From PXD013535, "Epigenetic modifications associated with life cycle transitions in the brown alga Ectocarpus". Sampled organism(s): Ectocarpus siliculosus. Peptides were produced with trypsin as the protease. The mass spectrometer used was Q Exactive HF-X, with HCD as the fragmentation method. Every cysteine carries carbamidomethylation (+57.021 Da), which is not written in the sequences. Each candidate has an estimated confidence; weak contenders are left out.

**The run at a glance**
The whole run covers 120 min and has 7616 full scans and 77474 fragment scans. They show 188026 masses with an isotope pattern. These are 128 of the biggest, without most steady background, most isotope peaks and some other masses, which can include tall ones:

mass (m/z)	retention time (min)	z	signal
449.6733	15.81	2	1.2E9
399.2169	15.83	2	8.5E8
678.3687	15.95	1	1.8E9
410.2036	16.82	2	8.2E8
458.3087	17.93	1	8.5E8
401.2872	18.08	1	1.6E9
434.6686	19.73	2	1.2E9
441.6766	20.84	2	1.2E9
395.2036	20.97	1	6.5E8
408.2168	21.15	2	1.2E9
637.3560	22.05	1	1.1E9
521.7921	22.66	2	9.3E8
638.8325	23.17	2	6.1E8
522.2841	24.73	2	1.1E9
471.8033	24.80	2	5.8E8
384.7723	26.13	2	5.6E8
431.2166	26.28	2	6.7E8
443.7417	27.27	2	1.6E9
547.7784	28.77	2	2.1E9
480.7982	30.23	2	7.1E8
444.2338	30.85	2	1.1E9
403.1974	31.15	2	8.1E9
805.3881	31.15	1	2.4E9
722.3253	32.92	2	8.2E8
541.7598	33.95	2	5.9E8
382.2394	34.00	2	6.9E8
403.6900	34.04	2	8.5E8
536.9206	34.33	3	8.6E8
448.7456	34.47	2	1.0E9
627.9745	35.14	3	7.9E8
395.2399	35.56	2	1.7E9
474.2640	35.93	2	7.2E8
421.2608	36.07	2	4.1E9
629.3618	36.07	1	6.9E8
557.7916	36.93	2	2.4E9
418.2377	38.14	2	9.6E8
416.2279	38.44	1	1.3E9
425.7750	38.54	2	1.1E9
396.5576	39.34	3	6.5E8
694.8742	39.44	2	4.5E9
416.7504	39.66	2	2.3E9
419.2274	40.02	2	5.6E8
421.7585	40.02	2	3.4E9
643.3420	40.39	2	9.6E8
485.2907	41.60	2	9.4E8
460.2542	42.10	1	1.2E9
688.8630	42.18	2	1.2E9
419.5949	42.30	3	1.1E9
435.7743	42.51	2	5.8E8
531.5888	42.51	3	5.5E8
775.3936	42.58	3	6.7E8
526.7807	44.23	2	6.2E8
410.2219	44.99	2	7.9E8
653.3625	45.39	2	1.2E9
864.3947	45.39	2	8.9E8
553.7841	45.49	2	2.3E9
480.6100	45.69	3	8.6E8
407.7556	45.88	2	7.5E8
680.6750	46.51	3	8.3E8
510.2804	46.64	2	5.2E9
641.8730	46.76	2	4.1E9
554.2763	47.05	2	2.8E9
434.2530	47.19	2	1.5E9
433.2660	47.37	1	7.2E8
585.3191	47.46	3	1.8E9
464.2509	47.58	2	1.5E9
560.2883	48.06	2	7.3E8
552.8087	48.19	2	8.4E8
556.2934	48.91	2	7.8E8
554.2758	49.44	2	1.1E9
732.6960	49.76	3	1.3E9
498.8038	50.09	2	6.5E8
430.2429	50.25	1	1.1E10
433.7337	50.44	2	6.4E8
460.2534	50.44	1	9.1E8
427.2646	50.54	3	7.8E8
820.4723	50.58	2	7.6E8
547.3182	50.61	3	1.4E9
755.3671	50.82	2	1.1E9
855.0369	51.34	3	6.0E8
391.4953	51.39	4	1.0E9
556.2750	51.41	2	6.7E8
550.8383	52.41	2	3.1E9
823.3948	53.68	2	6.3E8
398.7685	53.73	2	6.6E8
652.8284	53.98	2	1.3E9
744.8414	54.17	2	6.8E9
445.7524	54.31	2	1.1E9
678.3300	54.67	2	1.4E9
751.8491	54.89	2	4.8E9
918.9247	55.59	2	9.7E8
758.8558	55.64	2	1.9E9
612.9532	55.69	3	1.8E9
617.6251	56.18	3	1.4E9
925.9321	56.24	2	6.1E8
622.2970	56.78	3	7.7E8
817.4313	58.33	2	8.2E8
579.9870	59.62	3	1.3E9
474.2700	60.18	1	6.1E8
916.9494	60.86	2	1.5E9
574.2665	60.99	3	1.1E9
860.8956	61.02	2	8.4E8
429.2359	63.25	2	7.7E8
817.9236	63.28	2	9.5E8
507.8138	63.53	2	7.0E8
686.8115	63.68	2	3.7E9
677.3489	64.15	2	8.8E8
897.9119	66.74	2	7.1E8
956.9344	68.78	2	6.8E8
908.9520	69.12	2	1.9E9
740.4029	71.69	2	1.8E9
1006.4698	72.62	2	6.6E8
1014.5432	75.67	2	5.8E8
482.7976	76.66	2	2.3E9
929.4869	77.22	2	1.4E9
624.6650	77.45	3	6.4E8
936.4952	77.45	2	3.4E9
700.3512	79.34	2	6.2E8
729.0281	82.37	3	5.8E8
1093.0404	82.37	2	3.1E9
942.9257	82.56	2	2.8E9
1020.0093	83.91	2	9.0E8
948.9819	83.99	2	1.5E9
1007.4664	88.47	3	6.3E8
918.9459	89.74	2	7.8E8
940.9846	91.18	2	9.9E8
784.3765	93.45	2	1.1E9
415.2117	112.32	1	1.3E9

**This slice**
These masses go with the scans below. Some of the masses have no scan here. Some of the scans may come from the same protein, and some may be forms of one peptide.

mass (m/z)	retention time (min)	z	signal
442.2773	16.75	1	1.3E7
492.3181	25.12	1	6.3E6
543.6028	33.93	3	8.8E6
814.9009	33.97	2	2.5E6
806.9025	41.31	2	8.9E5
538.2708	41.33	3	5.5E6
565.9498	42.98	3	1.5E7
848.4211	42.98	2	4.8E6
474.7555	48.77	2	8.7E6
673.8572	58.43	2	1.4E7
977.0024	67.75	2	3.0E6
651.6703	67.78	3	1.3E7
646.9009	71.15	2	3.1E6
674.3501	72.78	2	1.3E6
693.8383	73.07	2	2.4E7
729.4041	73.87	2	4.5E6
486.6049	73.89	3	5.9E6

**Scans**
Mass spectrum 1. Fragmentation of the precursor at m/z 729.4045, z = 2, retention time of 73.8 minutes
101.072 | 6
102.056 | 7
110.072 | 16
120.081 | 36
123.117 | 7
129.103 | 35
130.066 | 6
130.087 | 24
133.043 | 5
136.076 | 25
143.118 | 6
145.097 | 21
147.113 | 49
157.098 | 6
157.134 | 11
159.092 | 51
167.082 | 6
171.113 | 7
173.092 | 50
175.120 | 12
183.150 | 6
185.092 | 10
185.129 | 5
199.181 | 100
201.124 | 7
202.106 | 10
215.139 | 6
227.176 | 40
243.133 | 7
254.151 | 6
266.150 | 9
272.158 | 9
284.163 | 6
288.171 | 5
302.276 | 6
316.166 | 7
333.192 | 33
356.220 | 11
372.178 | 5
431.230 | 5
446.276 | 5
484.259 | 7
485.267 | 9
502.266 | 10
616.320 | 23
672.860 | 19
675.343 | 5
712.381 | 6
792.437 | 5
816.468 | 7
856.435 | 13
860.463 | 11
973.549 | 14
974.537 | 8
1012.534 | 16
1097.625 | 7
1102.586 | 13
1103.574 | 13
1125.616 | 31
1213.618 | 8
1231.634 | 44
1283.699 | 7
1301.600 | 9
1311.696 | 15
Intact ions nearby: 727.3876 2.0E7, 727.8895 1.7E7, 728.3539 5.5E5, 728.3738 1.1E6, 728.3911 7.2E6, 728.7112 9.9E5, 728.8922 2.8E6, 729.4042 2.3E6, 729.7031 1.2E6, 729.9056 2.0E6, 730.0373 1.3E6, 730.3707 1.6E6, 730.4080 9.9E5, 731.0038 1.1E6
Ion assignments:
147.113: y1 +K
333.192: y2 +W
446.276: y3 +L
860.463: y6 +ERE
973.549: y7 +L
1102.586: y8 +E
1231.634: y9 +E
616.320: y9(2+)
672.860: y10(2+) +I
227.176: b2 +LI
356.220: b3 +E
485.267: b4 +E
1012.534: b8
1125.616: b9 +L
1311.696: b10 +W
129.103: y1-18
130.087: y1-17
316.166: y2-17
1213.618: y9-18
199.181: a2
1097.625: a9
1283.699: a10
215.139: int. IE-28
243.133: int. IE
372.178: int. IEE
102.056: Imm-E
159.092: Imm-W
Proposed peptide: LIEELERELWK [very high, 99%]

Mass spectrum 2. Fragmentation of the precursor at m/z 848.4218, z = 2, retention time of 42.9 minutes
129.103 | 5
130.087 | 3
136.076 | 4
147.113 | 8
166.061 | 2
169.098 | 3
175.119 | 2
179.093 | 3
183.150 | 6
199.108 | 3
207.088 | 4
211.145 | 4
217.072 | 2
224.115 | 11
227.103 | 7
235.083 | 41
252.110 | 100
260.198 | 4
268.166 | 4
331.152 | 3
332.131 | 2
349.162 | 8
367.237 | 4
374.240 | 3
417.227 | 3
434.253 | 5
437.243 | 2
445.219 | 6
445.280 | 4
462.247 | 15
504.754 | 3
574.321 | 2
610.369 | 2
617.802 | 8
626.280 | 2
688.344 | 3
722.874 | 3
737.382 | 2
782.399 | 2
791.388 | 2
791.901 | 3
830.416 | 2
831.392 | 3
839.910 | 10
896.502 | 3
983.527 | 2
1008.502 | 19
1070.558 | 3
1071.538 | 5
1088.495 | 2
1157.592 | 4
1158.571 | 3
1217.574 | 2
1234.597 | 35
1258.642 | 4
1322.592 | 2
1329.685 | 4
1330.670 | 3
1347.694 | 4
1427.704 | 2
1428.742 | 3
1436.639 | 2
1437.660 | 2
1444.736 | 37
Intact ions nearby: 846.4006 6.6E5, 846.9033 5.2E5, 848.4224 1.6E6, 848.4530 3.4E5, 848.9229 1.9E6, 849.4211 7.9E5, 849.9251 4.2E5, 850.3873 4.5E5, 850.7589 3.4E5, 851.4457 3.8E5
Ion assignments:
147.113: y1 +K
260.198: y2 +L
374.240: y3 +N
445.280: y4 +A
574.321: y5 +E
737.382: y6 +Y
1008.502: y9 +PSS
504.754: y9(2+)
1234.597: y11 +PE
617.802: y11(2+)
1444.736: y13 +PL
722.874: y13(2+)
252.110: b2 +NH
349.162: b3 +P
462.247: b4 +L
688.344: b6 +PE
1322.592: b12
1436.639: b13 +N
129.103: y1-18
130.087: y1-17
1217.574: y11-17
1427.704: y13-17
782.399: y14-18(2+)
235.083: b2-17
331.152: b3-18
445.219: b4-17
224.115: a2
434.253: a4
839.910: prec-17(2+)
183.150: int. PL-28
199.108: int. PE-28
211.145: int. PL
227.103: int. PE
437.243: int. PLPE
136.076: Imm-Y
Proposed peptide: NHPLPEPSSYEANLK [very high, 99%]

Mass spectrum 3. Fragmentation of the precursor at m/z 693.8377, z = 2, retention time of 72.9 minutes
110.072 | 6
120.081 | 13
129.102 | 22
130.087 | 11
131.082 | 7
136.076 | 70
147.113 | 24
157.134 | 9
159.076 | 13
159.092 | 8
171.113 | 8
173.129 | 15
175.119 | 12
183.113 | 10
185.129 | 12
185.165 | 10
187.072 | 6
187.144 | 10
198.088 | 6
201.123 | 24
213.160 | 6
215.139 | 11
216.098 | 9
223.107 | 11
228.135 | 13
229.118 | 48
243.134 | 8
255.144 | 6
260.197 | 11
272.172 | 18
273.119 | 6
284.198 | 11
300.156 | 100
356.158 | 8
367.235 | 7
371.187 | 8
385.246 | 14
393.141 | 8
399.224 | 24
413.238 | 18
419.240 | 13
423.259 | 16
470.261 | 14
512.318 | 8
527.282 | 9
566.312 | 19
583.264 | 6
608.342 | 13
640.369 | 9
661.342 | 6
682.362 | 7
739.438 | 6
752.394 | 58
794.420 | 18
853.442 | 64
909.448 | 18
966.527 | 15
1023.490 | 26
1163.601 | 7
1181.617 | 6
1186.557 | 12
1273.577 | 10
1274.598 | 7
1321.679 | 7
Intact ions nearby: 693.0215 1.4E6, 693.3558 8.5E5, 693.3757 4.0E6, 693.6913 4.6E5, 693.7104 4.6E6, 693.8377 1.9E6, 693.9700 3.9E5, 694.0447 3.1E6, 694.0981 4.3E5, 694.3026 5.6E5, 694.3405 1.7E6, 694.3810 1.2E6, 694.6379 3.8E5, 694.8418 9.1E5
Ion assignments:
175.119: y1 +R
272.172: y2 +P
419.240: y3 +F
566.312: y4 +F
794.420: y6 +VE
909.448: y7 +D
1023.490: y8 +N
1186.557: y9 +Y
1273.577: y10 +S
201.123: b2 +LS
255.144: y2-17
183.113: b2-18
173.129: a2
393.141: int. YND
120.081: Imm-F
136.076: Imm-Y
Proposed peptide: LSYNDVEFFPR [very high, 99%]
Likely co-fragmented peptide: IDALVAGVGTGGTLTGSGQYLK (3+), giving y1 147.113, b2 229.118, y2 260.197, b3 300.156, b4 413.238, y3 423.259, y5 608.342, b7 640.369, b8 739.438, y7 752.394, y8 853.442, y9 966.527, y12 1181.617

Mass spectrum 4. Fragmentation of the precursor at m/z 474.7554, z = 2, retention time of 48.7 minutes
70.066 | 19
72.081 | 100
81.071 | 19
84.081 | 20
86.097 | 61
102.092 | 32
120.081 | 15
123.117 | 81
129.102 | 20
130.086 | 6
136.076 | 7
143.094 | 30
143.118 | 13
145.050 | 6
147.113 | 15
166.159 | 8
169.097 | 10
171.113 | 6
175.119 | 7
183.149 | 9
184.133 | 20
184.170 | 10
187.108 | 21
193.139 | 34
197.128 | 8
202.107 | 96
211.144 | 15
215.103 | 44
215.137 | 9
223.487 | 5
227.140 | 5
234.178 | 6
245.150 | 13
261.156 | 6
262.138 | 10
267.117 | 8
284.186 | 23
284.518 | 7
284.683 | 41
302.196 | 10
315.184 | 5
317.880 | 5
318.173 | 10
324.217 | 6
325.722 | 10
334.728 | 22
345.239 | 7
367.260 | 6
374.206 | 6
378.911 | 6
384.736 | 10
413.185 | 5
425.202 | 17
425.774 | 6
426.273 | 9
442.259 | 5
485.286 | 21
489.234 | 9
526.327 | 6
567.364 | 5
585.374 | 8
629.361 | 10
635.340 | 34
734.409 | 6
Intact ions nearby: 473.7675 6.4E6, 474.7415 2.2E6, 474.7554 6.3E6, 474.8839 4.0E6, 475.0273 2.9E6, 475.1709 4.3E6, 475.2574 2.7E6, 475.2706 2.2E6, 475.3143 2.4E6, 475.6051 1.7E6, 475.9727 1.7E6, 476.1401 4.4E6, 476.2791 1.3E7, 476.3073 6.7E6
Ion assignments:
147.113: y1 +K
262.138: y2 +D
425.202: y3 +Y
635.340: y5 +PL
318.173: y5(2+)
734.409: y6 +V
215.103: b2 +VD
129.102: y1-18
130.086: y1-17
187.108: a2
374.206: int. PLY
489.234: int. PLYD
70.066: Imm-P
72.081: Imm-V
84.081: Imm-K-17
86.097: Imm-L/I
136.076: Imm-Y
Proposed peptide: VDVPLYDK [very high, 99%]

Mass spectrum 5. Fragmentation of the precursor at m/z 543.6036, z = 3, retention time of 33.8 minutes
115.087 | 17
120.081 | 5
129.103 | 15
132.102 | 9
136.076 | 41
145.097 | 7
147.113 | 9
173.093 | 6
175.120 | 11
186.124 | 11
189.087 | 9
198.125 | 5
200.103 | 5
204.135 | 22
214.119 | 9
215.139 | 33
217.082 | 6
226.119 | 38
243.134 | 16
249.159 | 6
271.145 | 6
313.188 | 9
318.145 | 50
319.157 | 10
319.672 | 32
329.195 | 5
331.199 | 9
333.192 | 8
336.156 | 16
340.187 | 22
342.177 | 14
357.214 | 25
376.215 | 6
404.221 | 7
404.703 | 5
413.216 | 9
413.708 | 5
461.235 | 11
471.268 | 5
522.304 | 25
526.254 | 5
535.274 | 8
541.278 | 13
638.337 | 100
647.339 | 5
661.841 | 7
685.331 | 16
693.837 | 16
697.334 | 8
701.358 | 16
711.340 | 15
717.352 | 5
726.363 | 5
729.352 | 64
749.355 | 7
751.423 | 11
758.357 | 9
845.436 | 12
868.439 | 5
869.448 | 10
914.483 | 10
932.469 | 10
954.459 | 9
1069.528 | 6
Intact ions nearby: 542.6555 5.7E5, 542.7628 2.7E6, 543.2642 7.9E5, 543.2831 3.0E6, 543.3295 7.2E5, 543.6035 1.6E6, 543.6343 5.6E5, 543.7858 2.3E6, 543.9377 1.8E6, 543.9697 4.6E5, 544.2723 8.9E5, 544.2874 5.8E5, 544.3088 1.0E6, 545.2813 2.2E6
Ion assignments:
147.113: y1 +K
204.135: y2 +G
461.235: y5 +AAD
647.339: y7 +SV
845.436: y9 +PT
932.469: y10 +S
1069.528: y11 +H
693.837: y14(2+) +GM(+15.99)I
758.357: y15(2+) +E
243.134: b2 +LE
697.334: b6
129.103: y1-18
186.124: y2-18
661.841: y14-64(2+)
685.331: y14-17(2+)
726.363: y15-64(2+)
749.355: y15-18(2+)
215.139: a2
Proposed peptide: LEGM(+15.99)IHSPTSVAADGK [very high, 99%]

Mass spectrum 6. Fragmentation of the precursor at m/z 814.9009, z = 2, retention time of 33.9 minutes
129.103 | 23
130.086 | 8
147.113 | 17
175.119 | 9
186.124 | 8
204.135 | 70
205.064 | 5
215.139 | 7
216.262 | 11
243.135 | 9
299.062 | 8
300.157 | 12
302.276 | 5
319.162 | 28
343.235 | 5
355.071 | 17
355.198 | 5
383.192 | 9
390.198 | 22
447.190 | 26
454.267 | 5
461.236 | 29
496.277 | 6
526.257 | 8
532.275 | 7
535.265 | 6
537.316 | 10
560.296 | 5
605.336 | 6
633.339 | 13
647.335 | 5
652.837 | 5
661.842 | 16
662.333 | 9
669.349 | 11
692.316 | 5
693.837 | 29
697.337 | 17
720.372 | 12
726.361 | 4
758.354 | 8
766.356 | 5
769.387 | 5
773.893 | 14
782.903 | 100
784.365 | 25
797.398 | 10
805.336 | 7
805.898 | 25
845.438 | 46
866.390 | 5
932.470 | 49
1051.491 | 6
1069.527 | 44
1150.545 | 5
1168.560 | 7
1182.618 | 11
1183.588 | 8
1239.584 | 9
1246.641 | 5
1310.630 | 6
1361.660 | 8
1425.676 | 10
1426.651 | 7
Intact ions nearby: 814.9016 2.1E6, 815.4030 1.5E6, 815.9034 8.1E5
Same neutral mass as scan 5, in a different charge state and at about the same time. Recurring here: that scan's y2, y5, y7, y9, y10, y11, y14(2+) and y15(2+).
Ion assignments:
147.113: y1 +K
204.135: y2 +G
319.162: y3 +D
390.198: y4 +A
461.236: y5 +A
560.296: y6 +V
647.335: y7 +S
845.438: y9 +PT
932.470: y10 +S
1069.527: y11 +H
535.265: y11(2+)
1182.618: y12 +I
693.837: y14(2+) +GM(+15.99)
758.354: y15(2+) +E
243.135: b2 +LE
300.157: b3 +G
447.190: b4 +M(+15.99)
697.337: b6 +IH
784.365: b7 +S
1168.560: b11
1239.584: b12 +A
1310.630: b13 +A
1425.676: b14 +D
129.103: y1-18
130.086: y1-17
186.124: y2-18
661.842: y14-64(2+)
726.361: y15-64(2+)
383.192: b4-64
496.277: b5-64
633.339: b6-64
720.372: b7-64
766.356: b7-18
1051.491: b10-18
526.257: b10-18(2+)
1150.545: b11-18
1246.641: b13-64
215.139: a2
782.903: prec-64(2+)
805.898: prec-18(2+)
205.064: int. GM(+15.99)
Proposed peptide: LEGM(+15.99)IHSPTSVAADGK [very high, 99%]

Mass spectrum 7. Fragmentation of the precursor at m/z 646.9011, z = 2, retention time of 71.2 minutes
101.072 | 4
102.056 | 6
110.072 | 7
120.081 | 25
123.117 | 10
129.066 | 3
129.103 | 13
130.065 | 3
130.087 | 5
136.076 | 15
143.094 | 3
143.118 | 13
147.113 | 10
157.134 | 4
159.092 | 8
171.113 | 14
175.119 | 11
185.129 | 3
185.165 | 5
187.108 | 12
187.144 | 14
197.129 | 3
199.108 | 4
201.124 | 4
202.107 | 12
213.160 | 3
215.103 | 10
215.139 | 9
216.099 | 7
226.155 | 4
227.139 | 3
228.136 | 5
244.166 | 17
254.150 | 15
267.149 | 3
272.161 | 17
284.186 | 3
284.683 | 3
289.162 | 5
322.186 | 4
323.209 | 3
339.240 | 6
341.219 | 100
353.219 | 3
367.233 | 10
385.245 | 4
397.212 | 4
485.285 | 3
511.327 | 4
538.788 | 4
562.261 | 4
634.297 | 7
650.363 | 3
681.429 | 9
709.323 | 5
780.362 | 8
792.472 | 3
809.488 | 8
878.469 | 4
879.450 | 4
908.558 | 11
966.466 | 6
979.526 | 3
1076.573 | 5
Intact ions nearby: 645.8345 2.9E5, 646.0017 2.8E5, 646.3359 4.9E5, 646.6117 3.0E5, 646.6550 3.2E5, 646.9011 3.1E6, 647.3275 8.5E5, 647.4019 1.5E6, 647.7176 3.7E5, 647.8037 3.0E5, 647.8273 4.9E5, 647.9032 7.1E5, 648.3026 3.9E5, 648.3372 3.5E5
Ion assignments:
147.113: y1 +K
244.166: y2 +P
341.219: y3 +P
511.327: y5 +GI
681.429: y7 +GL
809.488: y8 +Q
908.558: y9 +V
171.113: b2 +GL
272.161: b3 +T
385.245: b4 +I
129.103: y1-18
130.087: y1-17
226.155: y2-18
227.139: y2-17
323.209: y3-18
254.150: b3-18
367.233: b4-18
143.118: a2
185.165: int. IV-28
187.144: int. LT-28
197.129: int. LT-18
213.160: int. IV
215.139: int. LT
228.136: int. VQ
101.072: Imm-Q
Proposed peptide: GLTIVQGLGIPPK [very high, 99%]
Likely co-fragmented peptide: TNPTDLTNIFR (2+), giving y1 175.119, b2 216.099, y2 322.186, y5 650.363, y7 878.469, y8 979.526, y9 1076.573

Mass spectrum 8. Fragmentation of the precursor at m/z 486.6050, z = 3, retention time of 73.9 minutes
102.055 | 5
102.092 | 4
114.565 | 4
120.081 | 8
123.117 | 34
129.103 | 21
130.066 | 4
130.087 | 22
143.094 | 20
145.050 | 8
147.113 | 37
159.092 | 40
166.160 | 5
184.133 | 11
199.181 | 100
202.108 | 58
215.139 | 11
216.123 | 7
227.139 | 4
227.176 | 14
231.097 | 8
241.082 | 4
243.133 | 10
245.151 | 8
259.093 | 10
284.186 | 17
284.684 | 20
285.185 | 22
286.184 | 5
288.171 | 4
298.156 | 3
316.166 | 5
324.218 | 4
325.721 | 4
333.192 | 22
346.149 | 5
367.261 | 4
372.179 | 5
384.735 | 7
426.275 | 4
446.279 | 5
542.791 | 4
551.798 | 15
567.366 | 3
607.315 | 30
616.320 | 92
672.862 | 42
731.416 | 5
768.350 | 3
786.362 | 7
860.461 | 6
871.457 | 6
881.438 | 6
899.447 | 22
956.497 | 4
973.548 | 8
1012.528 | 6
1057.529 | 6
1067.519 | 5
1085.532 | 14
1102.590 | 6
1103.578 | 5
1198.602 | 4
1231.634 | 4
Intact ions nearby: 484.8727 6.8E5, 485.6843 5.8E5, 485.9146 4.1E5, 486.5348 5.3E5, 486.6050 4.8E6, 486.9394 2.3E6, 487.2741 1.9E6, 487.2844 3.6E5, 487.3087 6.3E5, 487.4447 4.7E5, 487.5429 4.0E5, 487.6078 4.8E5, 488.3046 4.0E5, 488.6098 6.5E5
Same neutral mass as scan 1, in a different charge state and at about the same time. Recurring here: scan 1's y2, y3, y6, y7, y8, y9, y9(2+) and y10(2+).
Ion assignments:
147.113: y1 +K
333.192: y2 +W
446.279: y3 +L
731.416: y5 +RE
860.461: y6 +E
973.548: y7 +L
1102.590: y8 +E
551.798: y8(2+)
1231.634: y9 +E
616.320: y9(2+)
672.862: y10(2+) +I
227.176: b2 +LI
1012.528: b8
129.103: y1-18
130.087: y1-17
316.166: y2-17
542.791: y8-18(2+)
607.315: y9-18(2+)
199.181: a2
215.139: int. IE-28
231.097: int. EE-28
241.082: int. EE-18
243.133: int. IE
259.093: int. EE
372.179: int. IEE
102.055: Imm-E
159.092: Imm-W
Proposed peptide: LIEELERELWK [very high, 99%]

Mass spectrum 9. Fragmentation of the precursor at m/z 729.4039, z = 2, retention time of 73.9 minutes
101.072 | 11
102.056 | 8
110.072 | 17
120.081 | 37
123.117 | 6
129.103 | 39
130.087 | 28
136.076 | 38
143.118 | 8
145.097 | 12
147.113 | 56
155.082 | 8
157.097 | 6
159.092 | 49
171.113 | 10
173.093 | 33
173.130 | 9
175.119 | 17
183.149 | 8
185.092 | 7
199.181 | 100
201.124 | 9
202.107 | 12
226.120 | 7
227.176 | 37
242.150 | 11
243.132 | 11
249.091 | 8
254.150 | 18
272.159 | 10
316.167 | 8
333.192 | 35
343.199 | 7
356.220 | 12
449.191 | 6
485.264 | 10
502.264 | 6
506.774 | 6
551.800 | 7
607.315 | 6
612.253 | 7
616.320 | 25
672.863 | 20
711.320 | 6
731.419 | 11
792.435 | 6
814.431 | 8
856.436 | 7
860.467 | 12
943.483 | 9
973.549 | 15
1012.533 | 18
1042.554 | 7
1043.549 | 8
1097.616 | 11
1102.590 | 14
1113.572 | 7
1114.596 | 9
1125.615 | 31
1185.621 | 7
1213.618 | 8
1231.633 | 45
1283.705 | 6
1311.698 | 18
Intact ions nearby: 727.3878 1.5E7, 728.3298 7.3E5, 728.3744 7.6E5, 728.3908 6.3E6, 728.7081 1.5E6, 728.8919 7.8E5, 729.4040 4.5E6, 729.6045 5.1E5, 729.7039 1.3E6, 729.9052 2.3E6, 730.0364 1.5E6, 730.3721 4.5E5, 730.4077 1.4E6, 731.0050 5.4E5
Same neutral mass as scan 8, at another charge and at about the same time. Recurring here: that scan's y5, y6, y7, y8, y8(2+), y9, y9(2+) and y10(2+).
Ion assignments:
147.113: y1 +K
333.192: y2 +W
731.419: y5 +REL
860.467: y6 +E
973.549: y7 +L
1102.590: y8 +E
551.800: y8(2+)
1231.633: y9 +E
616.320: y9(2+)
672.863: y10(2+) +I
227.176: b2 +LI
356.220: b3 +E
485.264: b4 +E
1012.533: b8
506.774: b8(2+)
1125.615: b9 +L
1311.698: b10 +W
129.103: y1-18
130.087: y1-17
316.167: y2-17
1213.618: y9-18
607.315: y9-18(2+)
199.181: a2
1097.616: a9
1283.705: a10
243.132: int. IE
102.056: Imm-E
159.092: Imm-W
Proposed peptide: LIEELERELWK [very high, 99%]

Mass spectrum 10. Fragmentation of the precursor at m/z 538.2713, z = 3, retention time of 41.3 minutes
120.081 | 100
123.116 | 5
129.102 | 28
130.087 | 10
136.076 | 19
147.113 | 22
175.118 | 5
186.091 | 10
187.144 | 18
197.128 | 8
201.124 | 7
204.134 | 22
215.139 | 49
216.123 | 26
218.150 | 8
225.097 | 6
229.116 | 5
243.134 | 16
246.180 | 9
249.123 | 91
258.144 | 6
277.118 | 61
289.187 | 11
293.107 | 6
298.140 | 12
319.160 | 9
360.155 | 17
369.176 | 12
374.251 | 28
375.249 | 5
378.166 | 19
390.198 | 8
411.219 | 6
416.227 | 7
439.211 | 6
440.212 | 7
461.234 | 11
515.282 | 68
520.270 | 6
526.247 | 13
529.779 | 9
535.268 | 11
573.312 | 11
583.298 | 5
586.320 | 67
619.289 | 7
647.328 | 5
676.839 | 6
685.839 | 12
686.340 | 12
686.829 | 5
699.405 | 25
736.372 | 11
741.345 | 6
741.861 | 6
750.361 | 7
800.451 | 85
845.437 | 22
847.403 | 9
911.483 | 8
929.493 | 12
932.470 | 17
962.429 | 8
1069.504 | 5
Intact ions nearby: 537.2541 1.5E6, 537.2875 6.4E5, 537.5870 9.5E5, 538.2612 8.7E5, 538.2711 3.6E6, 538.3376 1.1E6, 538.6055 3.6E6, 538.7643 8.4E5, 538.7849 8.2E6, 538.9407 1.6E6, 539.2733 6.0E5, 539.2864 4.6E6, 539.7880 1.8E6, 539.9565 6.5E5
Against scan 6, the neutral mass is about 16.00 Da lighter. Shared peaks include scan 6's y1, y2, y3, y4, y5, y9, y10 and y11(2+). Shifted by that mass, divided by the ion's charge: scan 6's y14(2+) to 685.839, y15(2+) to 750.361.
Ion assignments:
147.113: y1 +K
204.134: y2 +G
319.160: y3 +D
390.198: y4 +A
461.234: y5 +A
845.437: y9
932.470: y10 +S
535.268: y11(2+) +H
685.839: y14(2+) +GMI
750.361: y15(2+) +E
243.134: b2 +LE
129.102: y1-18
130.087: y1-17
583.298: y12-17(2+)
676.839: y14-18(2+)
215.139: a2
258.144: int. SVA
439.211: int. GMIH
686.340: y14(2+) isotope
Proposed peptide: LEGMIHSPTSVAADGK [very high, 99%]
Likely co-fragmented peptide: FETIAPEAAK (2+), giving y2 218.150, b2 277.118, y3 289.187, b3 378.166, y5 515.282, y6 586.320, y7 699.405, y8 800.451, y9 929.493

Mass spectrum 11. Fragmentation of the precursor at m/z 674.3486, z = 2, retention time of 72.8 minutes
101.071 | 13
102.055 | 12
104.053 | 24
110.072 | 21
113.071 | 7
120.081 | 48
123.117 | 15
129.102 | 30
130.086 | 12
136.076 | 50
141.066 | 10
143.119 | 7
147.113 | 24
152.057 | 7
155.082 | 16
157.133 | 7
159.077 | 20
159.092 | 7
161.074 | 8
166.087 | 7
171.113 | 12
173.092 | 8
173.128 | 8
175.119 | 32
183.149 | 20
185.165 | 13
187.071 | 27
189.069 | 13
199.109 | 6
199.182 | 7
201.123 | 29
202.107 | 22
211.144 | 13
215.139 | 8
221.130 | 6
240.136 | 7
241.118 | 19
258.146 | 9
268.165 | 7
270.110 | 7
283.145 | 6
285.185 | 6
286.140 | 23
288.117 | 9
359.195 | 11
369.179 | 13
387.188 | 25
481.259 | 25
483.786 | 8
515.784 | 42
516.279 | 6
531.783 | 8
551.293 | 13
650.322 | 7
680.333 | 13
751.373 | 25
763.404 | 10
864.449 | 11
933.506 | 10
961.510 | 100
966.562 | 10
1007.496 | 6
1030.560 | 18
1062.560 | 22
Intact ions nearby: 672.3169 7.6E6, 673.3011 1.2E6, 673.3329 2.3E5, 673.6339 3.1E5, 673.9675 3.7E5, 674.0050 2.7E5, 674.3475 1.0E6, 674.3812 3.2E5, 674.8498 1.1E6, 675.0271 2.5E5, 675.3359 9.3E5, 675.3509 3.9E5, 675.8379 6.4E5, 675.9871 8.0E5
Ion assignments:
175.119: y1 +R
551.293: y4 +FQT
680.333: y5 +E
751.373: y6 +A
961.510: y8 +PL
481.259: y8(2+)
1062.560: y9 +T
531.783: y9(2+)
187.071: b2 +N(+0.98)A
286.140: b3 +V
387.188: b4 +T
369.179: b4-18
159.077: a2
258.146: a3
359.195: a4
101.071: Imm-Q
102.055: Imm-E
120.081: Imm-F
Proposed peptide: N(+0.98)AVTPLAEFQTR [very high, 98%]

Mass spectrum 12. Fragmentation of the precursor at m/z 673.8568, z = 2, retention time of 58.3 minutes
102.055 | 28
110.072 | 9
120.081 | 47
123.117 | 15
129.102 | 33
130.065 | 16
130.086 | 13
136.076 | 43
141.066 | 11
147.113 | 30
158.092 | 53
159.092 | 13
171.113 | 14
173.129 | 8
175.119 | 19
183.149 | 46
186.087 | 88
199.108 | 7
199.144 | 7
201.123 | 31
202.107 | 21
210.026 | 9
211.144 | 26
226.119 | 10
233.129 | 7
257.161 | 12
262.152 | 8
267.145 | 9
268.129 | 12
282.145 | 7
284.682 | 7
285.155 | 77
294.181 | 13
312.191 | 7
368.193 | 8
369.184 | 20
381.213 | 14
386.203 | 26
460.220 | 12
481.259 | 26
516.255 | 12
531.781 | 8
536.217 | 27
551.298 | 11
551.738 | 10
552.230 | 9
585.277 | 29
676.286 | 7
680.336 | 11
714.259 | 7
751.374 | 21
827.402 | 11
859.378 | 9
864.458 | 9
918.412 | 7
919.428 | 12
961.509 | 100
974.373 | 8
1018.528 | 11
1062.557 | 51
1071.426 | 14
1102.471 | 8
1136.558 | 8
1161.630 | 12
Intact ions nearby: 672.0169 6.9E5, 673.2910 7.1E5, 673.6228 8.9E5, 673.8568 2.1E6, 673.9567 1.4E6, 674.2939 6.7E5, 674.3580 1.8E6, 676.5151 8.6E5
Relative to scan 11, the neutral mass is about 0.98 Da lighter. Recurring here: scan 11's y1, y4, y5, y6, y8, y8(2+), y9 and y9(2+). Moved by the same mass: that scan's b2 to 186.087, b3 to 285.155, b4 to 386.203.
Ion assignments:
175.119: y1 +R
551.298: y4 +FQT
680.336: y5 +E
751.374: y6 +A
864.458: y7 +L
961.509: y8 +P
481.259: y8(2+)
1062.557: y9 +T
531.781: y9(2+)
1161.630: y10 +V
186.087: b2 +NA
285.155: b3 +V
386.203: b4 +T
267.145: b3-18
268.129: b3-17
368.193: b4-18
158.092: a2
257.161: a3
171.113: int. AV
173.129: int. VT-28
183.149: int. PL-28
199.108: int. TP
201.123: int. VT
211.144: int. PL
294.181: int. TPL-18
312.191: int. TPL
102.055: Imm-E
120.081: Imm-F
Proposed peptide: NAVTPLAEFQTR [very high, 99%]

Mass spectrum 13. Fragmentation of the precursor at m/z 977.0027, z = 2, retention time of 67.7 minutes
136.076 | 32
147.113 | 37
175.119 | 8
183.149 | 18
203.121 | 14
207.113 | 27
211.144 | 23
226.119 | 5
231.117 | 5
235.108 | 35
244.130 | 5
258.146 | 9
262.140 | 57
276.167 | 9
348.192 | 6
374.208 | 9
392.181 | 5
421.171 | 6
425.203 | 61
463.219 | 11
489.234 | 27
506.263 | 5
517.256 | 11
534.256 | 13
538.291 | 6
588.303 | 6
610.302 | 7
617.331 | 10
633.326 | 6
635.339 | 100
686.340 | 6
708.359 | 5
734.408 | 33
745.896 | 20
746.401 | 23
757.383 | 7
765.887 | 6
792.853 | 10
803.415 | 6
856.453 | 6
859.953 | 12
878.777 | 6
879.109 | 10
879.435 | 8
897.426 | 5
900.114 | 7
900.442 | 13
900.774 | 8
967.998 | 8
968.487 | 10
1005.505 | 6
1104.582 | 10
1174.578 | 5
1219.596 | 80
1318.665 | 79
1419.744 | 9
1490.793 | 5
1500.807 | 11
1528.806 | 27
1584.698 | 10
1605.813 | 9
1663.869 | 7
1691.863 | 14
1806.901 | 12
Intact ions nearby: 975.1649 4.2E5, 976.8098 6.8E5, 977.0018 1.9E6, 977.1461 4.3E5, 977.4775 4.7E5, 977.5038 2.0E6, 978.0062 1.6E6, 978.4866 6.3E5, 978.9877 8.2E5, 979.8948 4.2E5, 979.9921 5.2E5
Relative to scan 4, the neutral mass is about 1004.49 Da heavier. The peaks in common include that scan's y1, y2, y3, y5 and y6. Shifted by that mass: that scan's b2 to 1219.596 (b11 here).
Ion assignments:
147.113: y1 +K
262.140: y2 +D
425.203: y3 +Y
538.291: y4 +L
635.339: y5 +P
734.408: y6 +V
617.331: y10(2+)
1419.744: y12 +VS
1490.793: y13 +A
745.896: y13(2+)
1605.813: y14 +D
803.415: y14(2+)
859.953: y15(2+) +L
235.108: b2 +AY
348.192: b3 +L
463.219: b4 +D
534.256: b5 +A
633.326: b6 +V
1005.505: b9 +SER
1219.596: b11 +VD
610.302: b11(2+)
1318.665: b12 +V
708.359: b13(2+) +P
1528.806: b14 +L
1691.863: b15 +Y
1806.901: b16 +D
244.130: y2-18
207.113: a2
506.263: a5
1500.807: a14
1663.869: a15
967.998: prec-18(2+)
968.487: prec-17(2+)
183.149: int. PL-28
211.144: int. PL
258.146: int. AVS
374.208: int. PLY
392.181: int. YLD
489.234: int. PLYD
136.076: Imm-Y
746.401: y13(2+) isotope
Proposed peptide: AYLDAVSERVDVPLYDK [very high, 99%]

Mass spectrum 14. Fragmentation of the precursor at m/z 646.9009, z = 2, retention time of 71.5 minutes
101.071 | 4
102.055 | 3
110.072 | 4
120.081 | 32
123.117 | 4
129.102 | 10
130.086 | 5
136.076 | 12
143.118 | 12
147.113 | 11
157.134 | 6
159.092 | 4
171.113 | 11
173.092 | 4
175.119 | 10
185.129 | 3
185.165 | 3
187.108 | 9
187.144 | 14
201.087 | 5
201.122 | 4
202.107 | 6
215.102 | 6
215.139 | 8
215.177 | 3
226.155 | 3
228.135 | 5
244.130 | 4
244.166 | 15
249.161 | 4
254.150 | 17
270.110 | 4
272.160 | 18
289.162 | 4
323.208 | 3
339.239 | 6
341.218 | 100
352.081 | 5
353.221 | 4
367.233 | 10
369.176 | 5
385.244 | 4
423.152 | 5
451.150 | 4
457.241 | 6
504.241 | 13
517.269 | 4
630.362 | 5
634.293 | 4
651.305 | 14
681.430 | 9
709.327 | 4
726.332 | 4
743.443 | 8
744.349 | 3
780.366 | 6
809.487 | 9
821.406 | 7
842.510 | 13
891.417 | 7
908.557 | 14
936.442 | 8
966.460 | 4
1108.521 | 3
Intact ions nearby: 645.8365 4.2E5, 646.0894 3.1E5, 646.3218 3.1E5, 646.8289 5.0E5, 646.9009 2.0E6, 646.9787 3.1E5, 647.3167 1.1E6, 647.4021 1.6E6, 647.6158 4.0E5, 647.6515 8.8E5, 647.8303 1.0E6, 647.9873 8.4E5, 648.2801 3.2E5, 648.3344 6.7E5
The same precursor as scan 7 and at about the same time. Shared peaks include that scan's b3, b4, y1, y2, y3, y7, y8 and y9.
Ion assignments:
147.113: y1 +K
244.166: y2 +P
341.218: y3 +P
681.430: y7
809.487: y8 +Q
908.557: y9 +V
171.113: b2 +GL
272.160: b3 +T
385.244: b4 +I
129.102: y1-18
130.086: y1-17
226.155: y2-18
323.208: y3-18
254.150: b3-18
367.233: b4-18
143.118: a2
187.144: int. LT-28
215.139: int. LT
228.135: int. VQ
101.071: Imm-Q
Proposed peptide: GLTIVQGLGIPPK [very high, 99%]

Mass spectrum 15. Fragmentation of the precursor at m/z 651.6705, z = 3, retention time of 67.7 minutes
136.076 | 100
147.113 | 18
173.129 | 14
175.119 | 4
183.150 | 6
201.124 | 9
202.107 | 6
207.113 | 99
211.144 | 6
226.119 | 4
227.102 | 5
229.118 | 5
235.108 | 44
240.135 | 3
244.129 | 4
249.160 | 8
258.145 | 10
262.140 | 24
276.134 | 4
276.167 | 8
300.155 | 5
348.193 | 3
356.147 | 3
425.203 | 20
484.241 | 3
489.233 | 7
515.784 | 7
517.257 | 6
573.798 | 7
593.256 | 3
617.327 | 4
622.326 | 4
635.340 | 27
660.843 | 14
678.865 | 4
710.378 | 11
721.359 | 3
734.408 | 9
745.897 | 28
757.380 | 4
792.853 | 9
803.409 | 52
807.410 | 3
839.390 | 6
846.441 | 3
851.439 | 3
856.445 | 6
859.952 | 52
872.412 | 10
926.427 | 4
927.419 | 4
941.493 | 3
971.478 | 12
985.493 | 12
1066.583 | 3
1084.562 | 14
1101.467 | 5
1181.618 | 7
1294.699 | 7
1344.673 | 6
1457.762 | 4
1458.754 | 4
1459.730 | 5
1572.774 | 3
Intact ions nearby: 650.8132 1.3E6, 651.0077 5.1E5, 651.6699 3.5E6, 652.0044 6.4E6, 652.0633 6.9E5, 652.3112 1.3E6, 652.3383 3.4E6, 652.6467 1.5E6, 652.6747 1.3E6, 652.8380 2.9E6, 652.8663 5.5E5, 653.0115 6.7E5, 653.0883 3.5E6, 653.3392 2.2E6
Same neutral mass as scan 13, in a different charge state and at about the same time. Shared peaks include that scan's y2, y3, y5, y6, y10(2+), y13(2+), y14(2+) and y15(2+).
Ion assignments:
147.113: y1 +K
262.140: y2 +D
425.203: y3 +Y
635.340: y5 +PL
734.408: y6 +V
617.327: y10(2+)
660.843: y11(2+) +S
710.378: y12(2+) +V
745.897: y13(2+) +A
803.409: y14(2+) +D
859.952: y15(2+) +L
235.108: b2 +AY
348.193: b3 +L
846.441: b15(2+)
244.129: y2-18
851.439: y15-17(2+)
207.113: a2
183.150: int. PL-28
201.124: int. LD-28
211.144: int. PL
229.118: int. LD
240.135: int. AVS-18
258.145: int. AVS
300.155: int. LDA
489.233: int. PLYD
136.076: Imm-Y
Proposed peptide: AYLDAVSERVDVPLYDK [very high, 99%]

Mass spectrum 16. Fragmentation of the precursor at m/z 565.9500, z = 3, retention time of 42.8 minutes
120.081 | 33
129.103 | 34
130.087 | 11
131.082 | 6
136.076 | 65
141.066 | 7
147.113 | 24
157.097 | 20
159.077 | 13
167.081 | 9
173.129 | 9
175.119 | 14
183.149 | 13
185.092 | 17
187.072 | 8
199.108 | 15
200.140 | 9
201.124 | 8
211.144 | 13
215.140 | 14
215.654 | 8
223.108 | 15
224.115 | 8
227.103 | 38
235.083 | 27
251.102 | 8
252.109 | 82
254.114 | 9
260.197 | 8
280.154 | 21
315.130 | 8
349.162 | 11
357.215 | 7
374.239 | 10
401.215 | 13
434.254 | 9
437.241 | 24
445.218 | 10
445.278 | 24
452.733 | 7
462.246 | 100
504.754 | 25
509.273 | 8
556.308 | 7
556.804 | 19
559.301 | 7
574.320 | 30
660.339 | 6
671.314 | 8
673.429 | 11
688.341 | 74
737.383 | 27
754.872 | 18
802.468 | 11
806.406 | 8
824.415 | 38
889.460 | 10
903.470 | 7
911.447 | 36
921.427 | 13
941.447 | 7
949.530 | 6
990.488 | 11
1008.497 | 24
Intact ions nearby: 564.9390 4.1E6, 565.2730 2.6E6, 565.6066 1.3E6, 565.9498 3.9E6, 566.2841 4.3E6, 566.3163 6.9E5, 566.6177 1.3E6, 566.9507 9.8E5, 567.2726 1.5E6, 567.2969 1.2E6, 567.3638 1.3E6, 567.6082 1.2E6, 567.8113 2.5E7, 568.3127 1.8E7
The same neutral mass as scan 2, at another charge and at about the same time. Shared peaks include scan 2's y1, y2, y3, y4, y5, y6, y9 and y9(2+).
Ion assignments:
147.113: y1 +K
260.197: y2 +L
374.239: y3 +N
445.278: y4 +A
574.320: y5 +E
737.383: y6 +Y
824.415: y7 +S
911.447: y8 +S
1008.497: y9 +P
504.754: y9(2+)
252.109: b2 +NH
349.162: b3 +P
462.246: b4 +L
559.301: b5 +P
280.154: b5(2+)
688.341: b6 +E
129.103: y1-18
130.087: y1-17
357.215: y3-17
556.308: y5-18
806.406: y7-18
990.488: y9-18
235.083: b2-17
445.218: b4-17
671.314: b6-17
941.447: b9-18
224.115: a2
434.254: a4
157.097: int. PS-28
167.081: int. PS-18
183.149: int. PL-28
185.092: int. PS
199.108: int. PE-28
211.144: int. PL
223.108: int. SY-28
227.103: int. PE
251.102: int. SY
315.130: int. EAN
437.241: int. PLPE
136.076: Imm-Y
Proposed peptide: NHPLPEPSSYEANLK [very high, 99%]

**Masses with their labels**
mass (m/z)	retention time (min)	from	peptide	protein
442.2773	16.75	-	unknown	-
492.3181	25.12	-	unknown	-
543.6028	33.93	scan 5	LEGM(+15.99)IHSPTSVAADGK	Glutaredoxin 2 (D7FTR2)
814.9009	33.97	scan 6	LEGM(+15.99)IHSPTSVAADGK	Glutaredoxin 2 (D7FTR2)
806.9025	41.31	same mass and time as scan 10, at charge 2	LEGMIHSPTSVAADGK	Glutaredoxin 2 (D7FTR2)
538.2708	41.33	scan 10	LEGMIHSPTSVAADGK	Glutaredoxin 2 (D7FTR2)
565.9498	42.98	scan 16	NHPLPEPSSYEANLK	Glutaredoxin 2 (D7FTR2)
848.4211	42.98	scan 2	NHPLPEPSSYEANLK	Glutaredoxin 2 (D7FTR2)
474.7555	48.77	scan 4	VDVPLYDK	Glutaredoxin 2 (D7FTR2)
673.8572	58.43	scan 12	NAVTPLAEFQTR	Glutaredoxin 2 (D7FTR2)
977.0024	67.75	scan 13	AYLDAVSERVDVPLYDK	Glutaredoxin 2 (D7FTR2)
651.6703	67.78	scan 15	AYLDAVSERVDVPLYDK	Glutaredoxin 2 (D7FTR2)
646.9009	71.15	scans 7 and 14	GLTIVQGLGIPPK	Glutaredoxin 2 (D7FTR2)
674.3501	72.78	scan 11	N(+0.98)AVTPLAEFQTR	Glutaredoxin 2 (D7FTR2)
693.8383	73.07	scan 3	LSYNDVEFFPR	Glutaredoxin 2 (D7FTR2)
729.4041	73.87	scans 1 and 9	LIEELERELWK	Glutaredoxin 2 (D7FTR2)
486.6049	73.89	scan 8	LIEELERELWK	Glutaredoxin 2 (D7FTR2)

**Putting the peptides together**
- Scans 1, 2, 3, 4, 5, 6, 7, 8, 9, 10, 11, 12, 13, 14, 15 and 16: 8 peptides of Glutaredoxin 2 (Esi_0256_0009, D7FTR2). These scans cover residues 130-141, 150-164, 169-206, 209-221 and 224-240 of its 243 residues.